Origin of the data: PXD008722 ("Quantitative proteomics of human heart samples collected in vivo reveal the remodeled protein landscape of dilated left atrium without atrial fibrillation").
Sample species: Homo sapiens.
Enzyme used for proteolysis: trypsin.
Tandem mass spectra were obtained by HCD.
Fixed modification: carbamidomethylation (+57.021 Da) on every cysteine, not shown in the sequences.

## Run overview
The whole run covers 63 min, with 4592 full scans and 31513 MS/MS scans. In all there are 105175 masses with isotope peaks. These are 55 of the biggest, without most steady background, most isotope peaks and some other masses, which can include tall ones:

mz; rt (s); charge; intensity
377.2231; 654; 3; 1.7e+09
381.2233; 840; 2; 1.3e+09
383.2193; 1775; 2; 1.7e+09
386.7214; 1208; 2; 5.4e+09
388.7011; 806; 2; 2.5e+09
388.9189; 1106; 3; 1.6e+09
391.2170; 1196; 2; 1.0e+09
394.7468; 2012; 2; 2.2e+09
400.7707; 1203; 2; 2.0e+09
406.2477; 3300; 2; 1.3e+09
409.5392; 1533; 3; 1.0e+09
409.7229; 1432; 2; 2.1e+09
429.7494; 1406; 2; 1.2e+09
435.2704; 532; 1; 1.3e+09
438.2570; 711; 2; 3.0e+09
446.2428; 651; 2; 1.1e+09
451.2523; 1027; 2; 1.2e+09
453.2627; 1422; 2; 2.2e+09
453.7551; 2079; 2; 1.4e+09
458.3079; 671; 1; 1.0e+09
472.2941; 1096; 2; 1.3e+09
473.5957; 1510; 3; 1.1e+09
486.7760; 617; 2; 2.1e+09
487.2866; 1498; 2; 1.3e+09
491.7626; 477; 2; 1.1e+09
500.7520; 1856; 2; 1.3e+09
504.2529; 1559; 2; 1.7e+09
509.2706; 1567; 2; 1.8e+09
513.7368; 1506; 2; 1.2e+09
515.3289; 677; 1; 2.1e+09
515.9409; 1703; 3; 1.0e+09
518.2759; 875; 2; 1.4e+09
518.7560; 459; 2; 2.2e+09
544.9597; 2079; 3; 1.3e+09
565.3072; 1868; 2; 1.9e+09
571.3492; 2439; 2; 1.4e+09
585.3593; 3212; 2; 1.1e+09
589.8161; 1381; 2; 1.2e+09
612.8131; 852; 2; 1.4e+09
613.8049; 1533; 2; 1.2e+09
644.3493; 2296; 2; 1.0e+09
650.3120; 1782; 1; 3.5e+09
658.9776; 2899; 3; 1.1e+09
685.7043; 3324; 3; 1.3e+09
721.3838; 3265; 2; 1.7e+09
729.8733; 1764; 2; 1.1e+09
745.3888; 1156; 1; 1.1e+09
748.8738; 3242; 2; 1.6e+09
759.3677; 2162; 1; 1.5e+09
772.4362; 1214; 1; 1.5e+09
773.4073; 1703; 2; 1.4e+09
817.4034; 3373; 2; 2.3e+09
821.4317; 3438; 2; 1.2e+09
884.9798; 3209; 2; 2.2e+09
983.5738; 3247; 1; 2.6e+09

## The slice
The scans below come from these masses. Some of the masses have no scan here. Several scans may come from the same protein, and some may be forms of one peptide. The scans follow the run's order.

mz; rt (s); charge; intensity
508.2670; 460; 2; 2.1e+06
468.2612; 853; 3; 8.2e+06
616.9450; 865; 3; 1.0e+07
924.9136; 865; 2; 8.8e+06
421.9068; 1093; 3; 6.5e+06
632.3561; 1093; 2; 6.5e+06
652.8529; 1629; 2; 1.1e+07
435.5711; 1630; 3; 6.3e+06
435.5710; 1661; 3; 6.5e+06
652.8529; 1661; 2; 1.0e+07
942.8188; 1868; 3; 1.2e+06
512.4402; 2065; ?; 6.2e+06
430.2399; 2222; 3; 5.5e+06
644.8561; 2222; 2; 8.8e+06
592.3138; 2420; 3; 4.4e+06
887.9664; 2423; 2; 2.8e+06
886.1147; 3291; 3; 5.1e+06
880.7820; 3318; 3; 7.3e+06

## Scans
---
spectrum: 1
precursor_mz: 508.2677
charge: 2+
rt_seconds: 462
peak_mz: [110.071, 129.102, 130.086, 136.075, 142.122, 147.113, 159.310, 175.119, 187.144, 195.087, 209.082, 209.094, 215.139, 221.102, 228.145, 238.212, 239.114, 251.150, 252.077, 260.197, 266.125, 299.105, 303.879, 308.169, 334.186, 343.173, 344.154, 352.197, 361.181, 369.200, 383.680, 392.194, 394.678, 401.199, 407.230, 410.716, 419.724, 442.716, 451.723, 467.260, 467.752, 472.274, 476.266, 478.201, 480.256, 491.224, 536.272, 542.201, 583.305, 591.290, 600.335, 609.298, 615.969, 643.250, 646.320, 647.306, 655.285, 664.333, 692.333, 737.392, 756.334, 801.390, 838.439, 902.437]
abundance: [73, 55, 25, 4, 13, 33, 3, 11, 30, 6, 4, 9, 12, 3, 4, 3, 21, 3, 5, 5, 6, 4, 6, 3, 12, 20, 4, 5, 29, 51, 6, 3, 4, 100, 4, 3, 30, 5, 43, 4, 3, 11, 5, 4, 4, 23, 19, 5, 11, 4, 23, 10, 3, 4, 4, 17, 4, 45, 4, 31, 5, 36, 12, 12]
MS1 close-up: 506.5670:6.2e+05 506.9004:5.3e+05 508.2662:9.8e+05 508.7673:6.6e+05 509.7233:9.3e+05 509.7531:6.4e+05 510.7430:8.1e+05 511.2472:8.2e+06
Assignment: ITHQEM[+15.9949]IK
Chance of being right: 0.99
Other possibilities: none in contention
Protein: Methylthioribulose-1-phosphate dehydratase (APIP, Q96GX9)
Ions assigned: 110.07 (H immonium) | 129.10 (y1-H2O) | 130.09 (y1-NH3) | 147.11 (y1) | 187.14 (a2) | 215.14 (b2) | 221.10 (int. TH-H2O) | 239.11 (int. TH) | 260.20 (y2) | 266.13 (int. HQ) | 334.19 (b3-H2O) | 352.20 (b3) | 369.20 (y6-CH4SO^2+) | 392.19 (y6-H2O^2+) | 401.20 (y6^2+) | 407.23 (y3) | 419.72 (y7-CH4SO^2+) | 442.72 (y7-H2O^2+) | 451.72 (y7^2+) | 472.27 (y4-CH4SO) | 476.27 (precursor-CH4SO^2+) | 480.26 (b4) | 536.27 (y4) | 542.20 (int. HQEM[+15.9949]) | 591.29 (b5-H2O) | 600.34 (y5-CH4SO) | 609.30 (b5) | 646.32 (y5-H2O) | 647.31 (y5-NH3) | 664.33 (y5) | 692.33 (b6-CH4SO) | 737.39 (y6-CH4SO) | 756.33 (b6) | 801.39 (y6) | 838.44 (y7-CH4SO) | 902.44 (y7)

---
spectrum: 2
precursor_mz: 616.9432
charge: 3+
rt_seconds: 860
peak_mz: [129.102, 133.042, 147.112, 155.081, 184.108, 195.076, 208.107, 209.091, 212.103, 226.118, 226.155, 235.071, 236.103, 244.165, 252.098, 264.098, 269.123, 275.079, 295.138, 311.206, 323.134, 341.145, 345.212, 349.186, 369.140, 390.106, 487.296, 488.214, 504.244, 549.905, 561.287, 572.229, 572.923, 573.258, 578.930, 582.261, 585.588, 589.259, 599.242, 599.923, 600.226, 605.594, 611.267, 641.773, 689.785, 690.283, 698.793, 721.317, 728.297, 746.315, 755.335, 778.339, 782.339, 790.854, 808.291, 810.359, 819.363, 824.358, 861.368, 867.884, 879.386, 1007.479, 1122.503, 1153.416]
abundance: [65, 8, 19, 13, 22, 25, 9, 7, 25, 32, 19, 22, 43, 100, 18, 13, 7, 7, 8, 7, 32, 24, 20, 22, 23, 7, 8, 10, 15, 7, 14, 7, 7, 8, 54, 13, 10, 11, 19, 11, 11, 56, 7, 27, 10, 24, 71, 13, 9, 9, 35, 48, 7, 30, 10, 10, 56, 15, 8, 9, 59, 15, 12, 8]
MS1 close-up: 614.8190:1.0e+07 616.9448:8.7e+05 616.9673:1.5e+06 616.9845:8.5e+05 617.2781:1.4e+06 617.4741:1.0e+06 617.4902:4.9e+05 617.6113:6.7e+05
Assignment: NPGALNCDKTGCSETPK
Chance of being right: 0.99
Other possibilities: none in contention
Protein: Sarcalumenin (SRL, Q86TD4)
Ions assigned: 129.10 (y1-H2O) | 133.04 (C(cam) immonium) | 147.11 (y1) | 155.08 (int. PG) | 184.11 (a2) | 195.08 (b2-NH3) | 212.10 (b2) | 226.12 (int. PGA) | 226.16 (y2-H2O) | 244.17 (y2) | 252.10 (b3-NH3) | 269.12 (b3) | 275.08 (int. NC) | 323.13 (b4-NH3) | 345.21 (y3) | 390.11 (int. NCD) | 504.24 (y9^2+) | 561.29 (y5) | 578.93 (y16^3+) | 611.27 (precursor-NH3^3+) | 641.77 (y11^2+) | 689.79 (y12-H2O^2+) | 690.28 (y12-NH3^2+) | 698.79 (y12^2+) | 721.32 (y6) | 755.34 (y13^2+) | 778.34 (y7) | 782.34 (y14-NH3^2+) | 790.85 (y14^2+) | 810.36 (y15-H2O^2+) | 819.36 (y15^2+) | 861.37 (y8-H2O) | 867.88 (y16^2+) | 879.39 (y8) | 1007.48 (y9) | 1122.50 (y10)

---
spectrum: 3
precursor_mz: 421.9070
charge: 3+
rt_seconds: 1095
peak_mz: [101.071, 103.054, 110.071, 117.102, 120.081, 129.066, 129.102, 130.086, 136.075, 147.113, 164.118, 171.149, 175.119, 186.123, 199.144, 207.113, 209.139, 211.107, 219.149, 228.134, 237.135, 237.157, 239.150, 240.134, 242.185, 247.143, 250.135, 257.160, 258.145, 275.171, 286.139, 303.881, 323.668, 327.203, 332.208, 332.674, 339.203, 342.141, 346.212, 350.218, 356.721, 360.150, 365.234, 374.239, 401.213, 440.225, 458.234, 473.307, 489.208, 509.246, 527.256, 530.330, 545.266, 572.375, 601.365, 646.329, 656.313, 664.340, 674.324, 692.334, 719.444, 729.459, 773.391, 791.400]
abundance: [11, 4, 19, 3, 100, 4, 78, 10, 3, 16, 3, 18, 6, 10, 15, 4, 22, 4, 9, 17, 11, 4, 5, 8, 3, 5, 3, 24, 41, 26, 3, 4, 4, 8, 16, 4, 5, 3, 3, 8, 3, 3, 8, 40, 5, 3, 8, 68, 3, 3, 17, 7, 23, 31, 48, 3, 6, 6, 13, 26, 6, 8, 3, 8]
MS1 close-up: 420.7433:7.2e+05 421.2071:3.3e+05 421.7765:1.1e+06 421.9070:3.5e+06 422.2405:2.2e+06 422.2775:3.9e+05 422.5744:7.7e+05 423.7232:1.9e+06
Assignment: GKGASGSFVVVQK
Chance of being right: 0.98
Other possibilities: none in contention
Protein: Heterochromatin protein 1-binding protein 3 (HP1BP3, Q5SSJ5)
Ions assigned: 101.07 (Q immonium) | 120.08 (F immonium) | 129.07 (int. GA) | 129.10 (y1-H2O) | 130.09 (y1-NH3) | 147.11 (y1) | 171.15 (int. VV-CO) | 186.12 (b2) | 199.14 (int. VV) | 219.15 (int. FV-CO) | 228.13 (int. VQ) | 237.16 (y4^2+) | 247.14 (int. FV) | 257.16 (y2-H2O) | 258.15 (y2-NH3) | 275.17 (y2) | 327.20 (int. VVQ) | 346.21 (int. FVV) | 374.24 (y3) | 401.21 (b5) | 440.23 (b6-H2O) | 458.23 (b6) | 473.31 (y4) | 527.26 (b7-H2O) | 545.27 (b7) | 572.38 (y5) | 664.34 (a8) | 674.32 (b8-H2O) | 692.33 (b8) | 719.44 (y6) | 773.39 (b9-H2O) | 791.40 (b9)

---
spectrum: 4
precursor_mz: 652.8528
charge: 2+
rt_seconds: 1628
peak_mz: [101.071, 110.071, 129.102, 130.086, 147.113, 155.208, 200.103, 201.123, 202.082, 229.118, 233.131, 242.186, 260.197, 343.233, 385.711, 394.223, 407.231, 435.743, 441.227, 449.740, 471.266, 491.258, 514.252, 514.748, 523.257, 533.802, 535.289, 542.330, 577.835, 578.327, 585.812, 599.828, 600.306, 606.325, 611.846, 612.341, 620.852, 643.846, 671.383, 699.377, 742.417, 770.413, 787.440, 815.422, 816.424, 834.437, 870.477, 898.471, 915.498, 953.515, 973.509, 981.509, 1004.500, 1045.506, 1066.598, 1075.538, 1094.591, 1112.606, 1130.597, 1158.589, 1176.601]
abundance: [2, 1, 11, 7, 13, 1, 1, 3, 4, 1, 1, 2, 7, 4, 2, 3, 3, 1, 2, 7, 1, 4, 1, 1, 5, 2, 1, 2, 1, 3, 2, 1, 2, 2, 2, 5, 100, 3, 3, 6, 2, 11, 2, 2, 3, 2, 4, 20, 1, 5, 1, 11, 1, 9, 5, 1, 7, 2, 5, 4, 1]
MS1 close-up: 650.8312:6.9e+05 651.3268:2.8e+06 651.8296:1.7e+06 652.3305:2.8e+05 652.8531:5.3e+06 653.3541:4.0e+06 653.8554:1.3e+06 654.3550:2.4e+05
Assignment: SNLREVAQM[+15.9949]LK
Chance of being right: 0.99
Other possibilities: none in contention
Protein: Tensin-1 (TNS1, Q9HBL0)
Ions assigned: 101.07 (Q immonium) | 129.10 (y1-H2O) | 130.09 (y1-NH3) | 147.11 (y1) | 202.08 (b2) | 242.19 (y2-H2O) | 260.20 (y2) | 343.23 (y3-CH4SO) | 385.71 (b7^2+) | 407.23 (y3) | 441.23 (b8-NH3^2+) | 449.74 (b8^2+) | 471.27 (b4) | 514.25 (b9-H2O^2+) | 514.75 (b9-NH3^2+) | 523.26 (b9^2+) | 535.29 (y4) | 542.33 (y5-CH4SO) | 600.31 (b5) | 606.33 (y5) | 620.85 (precursor-CH4SO^2+) | 643.85 (precursor-H2O^2+) | 671.38 (a6) | 699.38 (b6) | 742.42 (a7) | 770.41 (b7) | 816.42 (y7-H2O) | 834.44 (y7) | 870.48 (a8) | 898.47 (b8) | 973.51 (y8-NH3) | 981.51 (b9-CH4SO) | 1045.51 (b9) | 1094.59 (b10-CH4SO) | 1130.60 (a10) | 1158.59 (b10)

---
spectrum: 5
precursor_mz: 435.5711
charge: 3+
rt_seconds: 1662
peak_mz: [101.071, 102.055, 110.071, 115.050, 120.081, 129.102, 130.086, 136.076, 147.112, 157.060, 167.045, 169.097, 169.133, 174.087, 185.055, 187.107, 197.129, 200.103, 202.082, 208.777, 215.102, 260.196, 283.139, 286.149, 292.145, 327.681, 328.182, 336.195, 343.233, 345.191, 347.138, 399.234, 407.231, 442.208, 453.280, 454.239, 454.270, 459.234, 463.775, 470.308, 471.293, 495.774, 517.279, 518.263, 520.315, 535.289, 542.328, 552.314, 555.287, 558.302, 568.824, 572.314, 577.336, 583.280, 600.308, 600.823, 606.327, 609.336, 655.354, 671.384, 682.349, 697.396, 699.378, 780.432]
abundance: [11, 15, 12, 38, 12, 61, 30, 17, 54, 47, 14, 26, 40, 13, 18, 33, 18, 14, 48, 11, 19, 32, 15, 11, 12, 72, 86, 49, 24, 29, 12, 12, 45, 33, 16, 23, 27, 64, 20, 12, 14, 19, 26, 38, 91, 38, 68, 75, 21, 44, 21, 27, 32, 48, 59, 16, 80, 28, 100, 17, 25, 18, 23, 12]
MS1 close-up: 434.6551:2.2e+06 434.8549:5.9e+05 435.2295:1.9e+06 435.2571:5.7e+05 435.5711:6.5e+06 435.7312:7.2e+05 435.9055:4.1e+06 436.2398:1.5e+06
The same neutral mass as scan 4, in a different charge state. The peaks in common include that scan's b2, b5, b6, y1, y2, y3, y4 and y5.
Assignment: SNLREVAQM[+15.9949]LK
Chance of being right: 0.99
Other possibilities: none in contention
Protein: Tensin-1 (TNS1, Q9HBL0)
Ions assigned: 101.07 (Q immonium) | 102.06 (E immonium) | 129.10 (y1-H2O) | 130.09 (y1-NH3) | 147.11 (y1) | 174.09 (a2) | 185.06 (b2-NH3) | 202.08 (b2) | 260.20 (y2) | 292.15 (b5-NH3^2+) | 343.23 (y3-CH4SO) | 347.14 (int. AQM[+15.9949]) | 399.23 (int. LRE) | 407.23 (y3) | 454.24 (b4-NH3) | 463.78 (y8-CH4SO^2+) | 471.29 (y4-CH4SO) | 495.77 (y8^2+) | 517.28 (y4-H2O) | 518.26 (y4-NH3) | 520.32 (y9-CH4SO^2+) | 535.29 (y4) | 542.33 (y5-CH4SO) | 552.31 (y9^2+) | 572.31 (a5) | 577.34 (y10-CH4SO^2+) | 583.28 (b5-NH3) | 600.31 (b5) | 600.82 (y10-NH3^2+) | 606.33 (y5) | 609.34 (y10^2+) | 671.38 (a6) | 682.35 (b6-NH3) | 699.38 (b6)

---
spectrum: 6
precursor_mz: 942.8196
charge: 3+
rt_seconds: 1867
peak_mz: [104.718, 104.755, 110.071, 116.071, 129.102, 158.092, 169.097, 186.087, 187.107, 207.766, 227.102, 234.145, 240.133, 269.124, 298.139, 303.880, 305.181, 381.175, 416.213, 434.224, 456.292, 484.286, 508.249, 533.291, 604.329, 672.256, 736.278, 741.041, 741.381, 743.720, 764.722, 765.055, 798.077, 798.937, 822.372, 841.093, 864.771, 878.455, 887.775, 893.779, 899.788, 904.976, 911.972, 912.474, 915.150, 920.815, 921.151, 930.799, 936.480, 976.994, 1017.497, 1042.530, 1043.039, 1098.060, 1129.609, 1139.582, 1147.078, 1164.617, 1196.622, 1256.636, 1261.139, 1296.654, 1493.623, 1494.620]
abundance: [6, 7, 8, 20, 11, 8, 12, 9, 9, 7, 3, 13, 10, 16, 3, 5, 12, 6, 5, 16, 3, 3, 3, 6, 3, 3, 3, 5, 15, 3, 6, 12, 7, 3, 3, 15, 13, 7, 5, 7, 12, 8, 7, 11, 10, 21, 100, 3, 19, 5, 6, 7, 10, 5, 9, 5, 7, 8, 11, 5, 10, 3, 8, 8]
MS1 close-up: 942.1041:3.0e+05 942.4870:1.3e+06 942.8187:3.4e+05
Assignment: KGQGIM[+15.9949]N[+0.9840]KEPAVIGRPDFEHAVEASK as its M+1 isotope
Chance of being right: 0.65
Other possibilities: KGQGIM[+15.9949]NKEPAVIGRPDFEHAVEASK as its M+2 isotope (confidence 0.20)
The 1 Da shift has two readings: isotope or deamidation.
Protein: Nebulette (NEBL, O76041)
Ions assigned (first sequence): 110.07 (H immonium) | 129.10 (y1-H2O) | 169.10 (b2-NH3) | 234.15 (y2) | 298.14 (int. EPA) | 305.18 (y3) | 416.21 (y4-H2O) | 434.22 (y4) | 456.29 (a5) | 484.29 (b5) | 533.29 (y5) | 604.33 (y6) | 741.38 (y7) | 798.94 (b15^2+) | 904.98 (b17^2+) | 911.97 (y17^2+) | 912.47 (y17^2+ isotope) | 921.15 (precursor-CH4SO^3+) | 936.48 (precursor-H2O^3+) | 1017.50 (y9) | 1043.04 (b19^2+) | 1098.06 (y20^2+) | 1147.08 (b21^2+) | 1196.62 (b22^2+) | 1256.64 (y23^2+) | 1261.14 (b23^2+) | 1296.65 (b24^2+)

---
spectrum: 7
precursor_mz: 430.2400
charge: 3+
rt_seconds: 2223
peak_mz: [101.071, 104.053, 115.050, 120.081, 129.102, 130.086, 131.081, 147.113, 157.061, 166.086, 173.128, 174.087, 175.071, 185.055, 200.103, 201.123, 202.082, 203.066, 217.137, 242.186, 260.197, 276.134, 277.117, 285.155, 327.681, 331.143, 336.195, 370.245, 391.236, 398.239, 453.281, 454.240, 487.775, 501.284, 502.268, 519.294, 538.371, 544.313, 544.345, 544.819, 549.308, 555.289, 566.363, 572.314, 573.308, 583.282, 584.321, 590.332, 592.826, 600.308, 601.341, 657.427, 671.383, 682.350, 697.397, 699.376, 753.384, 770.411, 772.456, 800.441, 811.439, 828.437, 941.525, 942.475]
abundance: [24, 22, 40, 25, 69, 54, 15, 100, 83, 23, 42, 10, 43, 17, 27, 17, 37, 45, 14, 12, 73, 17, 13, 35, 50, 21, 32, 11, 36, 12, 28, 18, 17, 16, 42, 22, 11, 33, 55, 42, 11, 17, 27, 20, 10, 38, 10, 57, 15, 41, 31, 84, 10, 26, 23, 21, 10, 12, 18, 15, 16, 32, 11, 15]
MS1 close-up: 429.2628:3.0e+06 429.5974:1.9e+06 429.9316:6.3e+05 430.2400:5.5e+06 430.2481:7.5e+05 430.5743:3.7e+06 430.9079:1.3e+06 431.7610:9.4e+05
Compared with scan 4, this peptide measures about 15.99 Da lighter. The peaks in common include scan 4's b2, b5, b6, b7, y1 and y2. Moved by the same mass: scan 4's y3 to 391.24, y4 to 519.29, y5 to 590.33.
Assignment: SNLREVAQMLK
Chance of being right: 0.99
Other possibilities: none in contention
Protein: Tensin-1 (TNS1, Q9HBL0)
Ions assigned: 101.07 (Q immonium) | 104.05 (M immonium) | 129.10 (y1-H2O) | 130.09 (y1-NH3) | 147.11 (y1) | 174.09 (a2) | 185.06 (b2-NH3) | 200.10 (int. AQ) | 202.08 (b2) | 242.19 (y2-H2O) | 260.20 (y2) | 331.14 (int. AQM) | 391.24 (y3) | 454.24 (b4-NH3) | 487.78 (y8^2+) | 501.28 (y4-H2O) | 502.27 (y4-NH3) | 519.29 (y4) | 544.31 (y9^2+) | 544.82 (y9^2+ isotope) | 572.31 (a5) | 573.31 (y5-NH3) | 583.28 (b5-NH3) | 590.33 (y5) | 592.83 (y10-NH3^2+) | 600.31 (b5) | 601.34 (y10^2+) | 671.38 (a6) | 682.35 (b6-NH3) | 699.38 (b6) | 753.38 (b7-NH3) | 770.41 (b7)

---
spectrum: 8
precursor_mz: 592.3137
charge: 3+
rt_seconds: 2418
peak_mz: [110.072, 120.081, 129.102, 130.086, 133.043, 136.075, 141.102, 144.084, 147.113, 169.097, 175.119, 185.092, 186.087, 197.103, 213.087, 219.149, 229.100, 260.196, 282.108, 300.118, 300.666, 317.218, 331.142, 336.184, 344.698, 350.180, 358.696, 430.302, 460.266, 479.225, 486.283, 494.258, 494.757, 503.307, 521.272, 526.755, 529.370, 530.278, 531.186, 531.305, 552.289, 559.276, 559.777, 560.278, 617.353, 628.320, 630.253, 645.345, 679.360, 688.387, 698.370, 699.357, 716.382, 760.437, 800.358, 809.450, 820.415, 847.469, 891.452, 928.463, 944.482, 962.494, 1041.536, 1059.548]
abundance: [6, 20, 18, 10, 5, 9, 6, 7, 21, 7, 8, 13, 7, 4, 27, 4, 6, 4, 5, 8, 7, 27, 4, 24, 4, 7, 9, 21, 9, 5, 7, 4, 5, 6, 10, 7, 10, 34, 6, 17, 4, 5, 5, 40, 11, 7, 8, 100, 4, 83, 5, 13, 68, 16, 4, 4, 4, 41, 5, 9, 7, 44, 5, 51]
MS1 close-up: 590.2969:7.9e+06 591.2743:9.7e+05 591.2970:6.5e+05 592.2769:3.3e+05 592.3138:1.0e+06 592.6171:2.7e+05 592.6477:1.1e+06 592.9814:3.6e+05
Assignment: GRVFANAPDSACVIGLK
Chance of being right: 0.99
Other possibilities: none in contention
Protein: ATP-dependent 6-phosphofructokinase, liver type (PFKL, P17858)
Ions assigned: 120.08 (F immonium) | 129.10 (y1-H2O) | 130.09 (y1-NH3) | 133.04 (C(cam) immonium) | 141.10 (int. AP-CO) | 147.11 (y1) | 169.10 (int. AP) | 185.09 (int. PD-CO) | 186.09 (int. AN) | 197.10 (b2-NH3) | 213.09 (int. PD) | 260.20 (y2) | 282.11 (int. PDS-H2O) | 300.12 (int. PDS) | 317.22 (y3) | 331.14 (int. ACV) | 350.18 (b7-NH3^2+) | 358.70 (b7^2+) | 430.30 (y4) | 460.27 (b4) | 503.31 (a5) | 521.27 (y10-H2O^2+) | 529.37 (y5) | 530.28 (y10^2+) | 531.19 (int. PDSAC) | 531.31 (b5) | 617.35 (a6) | 628.32 (b6-NH3) | 630.25 (int. PDSACV) | 645.35 (b6) | 688.39 (a7) | 698.37 (b7-H2O) | 699.36 (b7-NH3) | 716.38 (b7) | 760.44 (y7) | 847.47 (y8) | 928.46 (b9) | 944.48 (y9-H2O) | 962.49 (y9) | 1041.54 (y10-H2O) | 1059.55 (y10)

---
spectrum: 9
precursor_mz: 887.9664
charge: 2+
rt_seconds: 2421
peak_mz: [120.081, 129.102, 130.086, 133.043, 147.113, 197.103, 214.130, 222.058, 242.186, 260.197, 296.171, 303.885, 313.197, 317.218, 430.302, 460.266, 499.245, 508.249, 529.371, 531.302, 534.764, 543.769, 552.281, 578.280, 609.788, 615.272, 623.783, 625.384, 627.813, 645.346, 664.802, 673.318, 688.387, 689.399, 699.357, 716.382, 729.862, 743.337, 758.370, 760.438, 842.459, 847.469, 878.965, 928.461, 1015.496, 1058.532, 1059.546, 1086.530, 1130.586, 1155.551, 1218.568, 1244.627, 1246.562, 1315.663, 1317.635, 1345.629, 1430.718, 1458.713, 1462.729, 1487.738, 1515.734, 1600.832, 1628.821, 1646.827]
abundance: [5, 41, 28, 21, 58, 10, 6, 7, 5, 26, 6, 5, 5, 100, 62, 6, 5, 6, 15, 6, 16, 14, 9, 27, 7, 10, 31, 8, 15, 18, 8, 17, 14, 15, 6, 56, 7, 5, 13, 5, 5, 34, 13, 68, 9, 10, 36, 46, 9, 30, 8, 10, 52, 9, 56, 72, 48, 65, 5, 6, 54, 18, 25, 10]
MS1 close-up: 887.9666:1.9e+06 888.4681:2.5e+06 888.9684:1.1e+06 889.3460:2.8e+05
The same neutral mass as scan 8, at another charge and at about the same time. Recurring here: that scan's y1, y2, y3, y4, y5, y7, y8 and y10.
Assignment: GRVFANAPDSACVIGLK
Chance of being right: 0.99
Other possibilities: none in contention
Protein: ATP-dependent 6-phosphofructokinase, liver type (PFKL, P17858)
Ions assigned: 120.08 (F immonium) | 129.10 (y1-H2O) | 130.09 (y1-NH3) | 133.04 (C(cam) immonium) | 147.11 (y1) | 197.10 (b2-NH3) | 214.13 (b2) | 242.19 (y2-H2O) | 260.20 (y2) | 296.17 (b3-NH3) | 313.20 (b3) | 317.22 (y3) | 430.30 (y4) | 460.27 (b4) | 499.25 (b10-H2O^2+) | 508.25 (b10^2+) | 529.37 (y5) | 531.30 (b5) | 534.76 (b11-H2O^2+) | 543.77 (b11^2+) | 615.27 (b12-NH3^2+) | 623.78 (b12^2+) | 645.35 (b6) | 664.80 (b13-NH3^2+) | 673.32 (b13^2+) | 688.39 (a7) | 689.40 (y6) | 699.36 (b7-NH3) | 716.38 (b7) | 729.86 (b14^2+) | 758.37 (b15^2+) | 760.44 (y7) | 847.47 (y8) | 878.97 (precursor-H2O^2+) | 928.46 (b9) | 1015.50 (b10) | 1058.53 (a11) | 1059.55 (y10) | 1086.53 (b11) | 1130.59 (y11) | 1218.57 (a12) | 1244.63 (y12) | 1246.56 (b12) | 1315.66 (y13) | 1317.64 (a13) | 1345.63 (b13) | 1430.72 (a14) | 1458.71 (b14) | 1462.73 (y14) | 1487.74 (a15) | 1515.73 (b15) | 1600.83 (a16) | 1628.82 (b16)

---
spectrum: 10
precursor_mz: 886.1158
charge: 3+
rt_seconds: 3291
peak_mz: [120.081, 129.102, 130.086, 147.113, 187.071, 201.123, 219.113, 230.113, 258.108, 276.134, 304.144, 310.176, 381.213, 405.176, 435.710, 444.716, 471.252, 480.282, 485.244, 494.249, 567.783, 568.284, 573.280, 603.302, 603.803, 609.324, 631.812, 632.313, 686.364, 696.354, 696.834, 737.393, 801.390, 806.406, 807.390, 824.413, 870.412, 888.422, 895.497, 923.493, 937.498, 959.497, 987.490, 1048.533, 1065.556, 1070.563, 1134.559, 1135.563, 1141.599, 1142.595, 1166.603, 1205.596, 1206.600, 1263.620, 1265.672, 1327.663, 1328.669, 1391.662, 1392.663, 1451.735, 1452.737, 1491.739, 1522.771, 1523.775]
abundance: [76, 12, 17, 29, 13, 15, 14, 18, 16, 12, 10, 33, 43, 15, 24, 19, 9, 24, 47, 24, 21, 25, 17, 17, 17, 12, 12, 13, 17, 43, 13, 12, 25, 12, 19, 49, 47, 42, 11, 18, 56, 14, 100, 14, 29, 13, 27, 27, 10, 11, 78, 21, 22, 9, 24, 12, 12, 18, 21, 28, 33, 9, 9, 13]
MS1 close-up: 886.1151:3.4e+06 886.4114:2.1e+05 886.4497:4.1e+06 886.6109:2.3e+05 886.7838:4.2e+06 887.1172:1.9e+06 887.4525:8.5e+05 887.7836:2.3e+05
Assignment: RM[+15.9949]PATIDSVFAGEVTQLQSEVAYK
Chance of being right: 0.99
Other possibilities: none in contention
Protein: Nebulette (NEBL, O76041)
Ions assigned: 120.08 (F immonium) | 129.10 (y1-H2O) | 130.09 (y1-NH3) | 147.11 (y1) | 187.07 (int. GE) | 201.12 (int. VT) | 219.11 (int. FA) | 230.11 (int. TQ) | 258.11 (int. AGE) | 276.13 (int. FAG) | 304.14 (b2) | 310.18 (y2) | 381.21 (y3) | 405.18 (int. FAGE) | 435.71 (b8-H2O^2+) | 444.72 (b8^2+) | 471.25 (int. TQLQ) | 480.28 (y4) | 485.24 (b9-H2O^2+) | 494.25 (b9^2+) | 567.78 (b10^2+) | 568.28 (b10^2+ isotope) | 573.28 (b5) | 603.30 (b11^2+) | 603.80 (b11^2+ isotope) | 609.32 (y5) | 631.81 (b12^2+) | 632.31 (b12^2+ isotope) | 686.36 (b6) | 696.35 (y6) | 737.39 (b7-CH4SO) | 801.39 (b7) | 806.41 (y7-H2O) | 807.39 (y7-NH3) | 824.41 (y7) | 870.41 (b8-H2O) | 888.42 (b8) | 923.49 (b9-CH4SO) | 937.50 (y8) | 959.50 (a9) | 987.49 (b9) | 1048.53 (y9-NH3) | 1065.56 (y9) | 1070.56 (b10-CH4SO) | 1134.56 (b10) | 1135.56 (b10 isotope) | 1141.60 (b11-CH4SO) | 1142.60 (b11-CH4SO isotope) | 1166.60 (y10) | 1205.60 (b11) | 1206.60 (b11 isotope) | 1265.67 (y11) | 1327.66 (b13-CH4SO) | 1328.67 (precursor^2+) | 1391.66 (b13) | 1392.66 (b13 isotope) | 1451.74 (y13) | 1452.74 (y13 isotope) | 1522.77 (y14) | 1523.78 (y14 isotope)

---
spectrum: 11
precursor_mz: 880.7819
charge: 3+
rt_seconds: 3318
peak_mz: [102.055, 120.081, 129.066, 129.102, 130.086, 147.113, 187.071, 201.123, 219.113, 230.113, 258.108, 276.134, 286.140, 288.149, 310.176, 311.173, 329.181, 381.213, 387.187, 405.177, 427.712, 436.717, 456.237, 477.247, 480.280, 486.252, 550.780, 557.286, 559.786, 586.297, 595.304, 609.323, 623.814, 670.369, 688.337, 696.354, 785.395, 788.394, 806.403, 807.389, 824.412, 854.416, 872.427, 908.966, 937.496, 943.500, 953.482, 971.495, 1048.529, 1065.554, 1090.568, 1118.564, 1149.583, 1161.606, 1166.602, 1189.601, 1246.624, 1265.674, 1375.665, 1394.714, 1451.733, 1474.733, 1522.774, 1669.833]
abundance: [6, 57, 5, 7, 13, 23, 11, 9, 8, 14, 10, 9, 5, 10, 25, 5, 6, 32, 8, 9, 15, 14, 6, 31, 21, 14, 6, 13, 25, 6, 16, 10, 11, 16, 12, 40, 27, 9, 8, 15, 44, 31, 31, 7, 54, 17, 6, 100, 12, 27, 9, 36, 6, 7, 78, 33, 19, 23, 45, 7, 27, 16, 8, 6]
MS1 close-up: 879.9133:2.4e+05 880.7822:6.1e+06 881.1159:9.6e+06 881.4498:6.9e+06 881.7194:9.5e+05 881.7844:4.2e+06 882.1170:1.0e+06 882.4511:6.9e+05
Relative to scan 10, the neutral mass is about 16.00 Da lighter. The peaks in common include that scan's y6, y7, y8, y9, y10, y11, y13 and y14. Shifted by that mass: scan 10's b2 to 288.15, b5 to 557.29, b6 to 670.37, b7 to 785.40, b8 to 872.43.
Assignment: RMPATIDSVFAGEVTQLQSEVAYK
Chance of being right: 0.99
Other possibilities: none in contention
Protein: Nebulette (NEBL, O76041)
Ions assigned: 102.06 (E immonium) | 120.08 (F immonium) | 129.07 (int. AG) | 129.10 (y1-H2O) | 130.09 (y1-NH3) | 147.11 (y1) | 187.07 (int. GE) | 201.12 (int. VT) | 219.11 (int. FA) | 230.11 (int. TQ) | 258.11 (int. AGE) | 276.13 (int. FAG) | 286.14 (int. GEV) | 288.15 (b2) | 310.18 (y2) | 311.17 (int. VTQ-H2O) | 329.18 (int. VTQ) | 381.21 (y3) | 387.19 (int. GEVT) | 405.18 (int. FAGE) | 427.71 (b8-H2O^2+) | 436.72 (b8^2+) | 456.24 (b4) | 477.25 (b9-H2O^2+) | 480.28 (y4) | 486.25 (b9^2+) | 550.78 (b10-H2O^2+) | 557.29 (b5) | 559.79 (b10^2+) | 586.30 (b11-H2O^2+) | 595.30 (b11^2+) | 609.32 (y5) | 623.81 (b12^2+) | 670.37 (b6) | 688.34 (b13^2+) | 696.35 (y6) | 785.40 (b7) | 788.39 (b15^2+) | 806.40 (y7-H2O) | 807.39 (y7-NH3) | 824.41 (y7) | 854.42 (b8-H2O) | 872.43 (b8) | 908.97 (b17^2+) | 937.50 (y8) | 943.50 (a9) | 953.48 (b9-H2O) | 971.50 (b9) | 1048.53 (y9-NH3) | 1065.55 (y9) | 1090.57 (a10) | 1118.56 (b10) | 1149.58 (y10-NH3) | 1161.61 (a11) | 1166.60 (y10) | 1189.60 (b11) | 1246.62 (b12) | 1265.67 (y11) | 1375.67 (b13) | 1394.71 (y12) | 1451.73 (y13) | 1474.73 (b14) | 1522.77 (y14) | 1669.83 (y15)

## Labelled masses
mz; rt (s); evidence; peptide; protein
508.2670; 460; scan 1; ITHQEM[+15.9949]IK; APIP
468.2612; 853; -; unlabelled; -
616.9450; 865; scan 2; NPGALNCDKTGCSETPK; SRL
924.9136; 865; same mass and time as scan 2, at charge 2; NPGALNCDKTGCSETPK; SRL
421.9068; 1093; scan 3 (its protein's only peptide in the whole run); GKGASGSFVVVQK; HP1BP3 (rests on one peptide)
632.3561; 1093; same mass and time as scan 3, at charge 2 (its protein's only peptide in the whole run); GKGASGSFVVVQK; HP1BP3 (rests on one peptide)
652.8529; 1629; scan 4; SNLREVAQM[+15.9949]LK; TNS1
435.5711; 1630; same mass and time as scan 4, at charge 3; SNLREVAQM[+15.9949]LK; TNS1
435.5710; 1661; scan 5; SNLREVAQM[+15.9949]LK; TNS1
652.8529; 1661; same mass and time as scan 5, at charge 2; SNLREVAQM[+15.9949]LK; TNS1
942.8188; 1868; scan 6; KGQGIM[+15.9949]N[+0.9840]KEPAVIGRPDFEHAVEASK as its M+1 isotope (uncertain); NEBL
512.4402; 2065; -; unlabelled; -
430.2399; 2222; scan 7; SNLREVAQMLK; TNS1
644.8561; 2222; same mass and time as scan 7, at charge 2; SNLREVAQMLK; TNS1
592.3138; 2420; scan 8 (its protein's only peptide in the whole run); GRVFANAPDSACVIGLK; PFKL (rests on one peptide)
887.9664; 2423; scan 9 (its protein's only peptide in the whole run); GRVFANAPDSACVIGLK; PFKL (rests on one peptide)
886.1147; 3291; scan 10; RM[+15.9949]PATIDSVFAGEVTQLQSEVAYK; NEBL
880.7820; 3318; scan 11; RMPATIDSVFAGEVTQLQSEVAYK; NEBL

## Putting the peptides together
- Scans 6, 10 and 11: 2 peptides of Nebulette (NEBL, O76041). These scans cover residues 104-127 and 199-224 of its 1014 residues.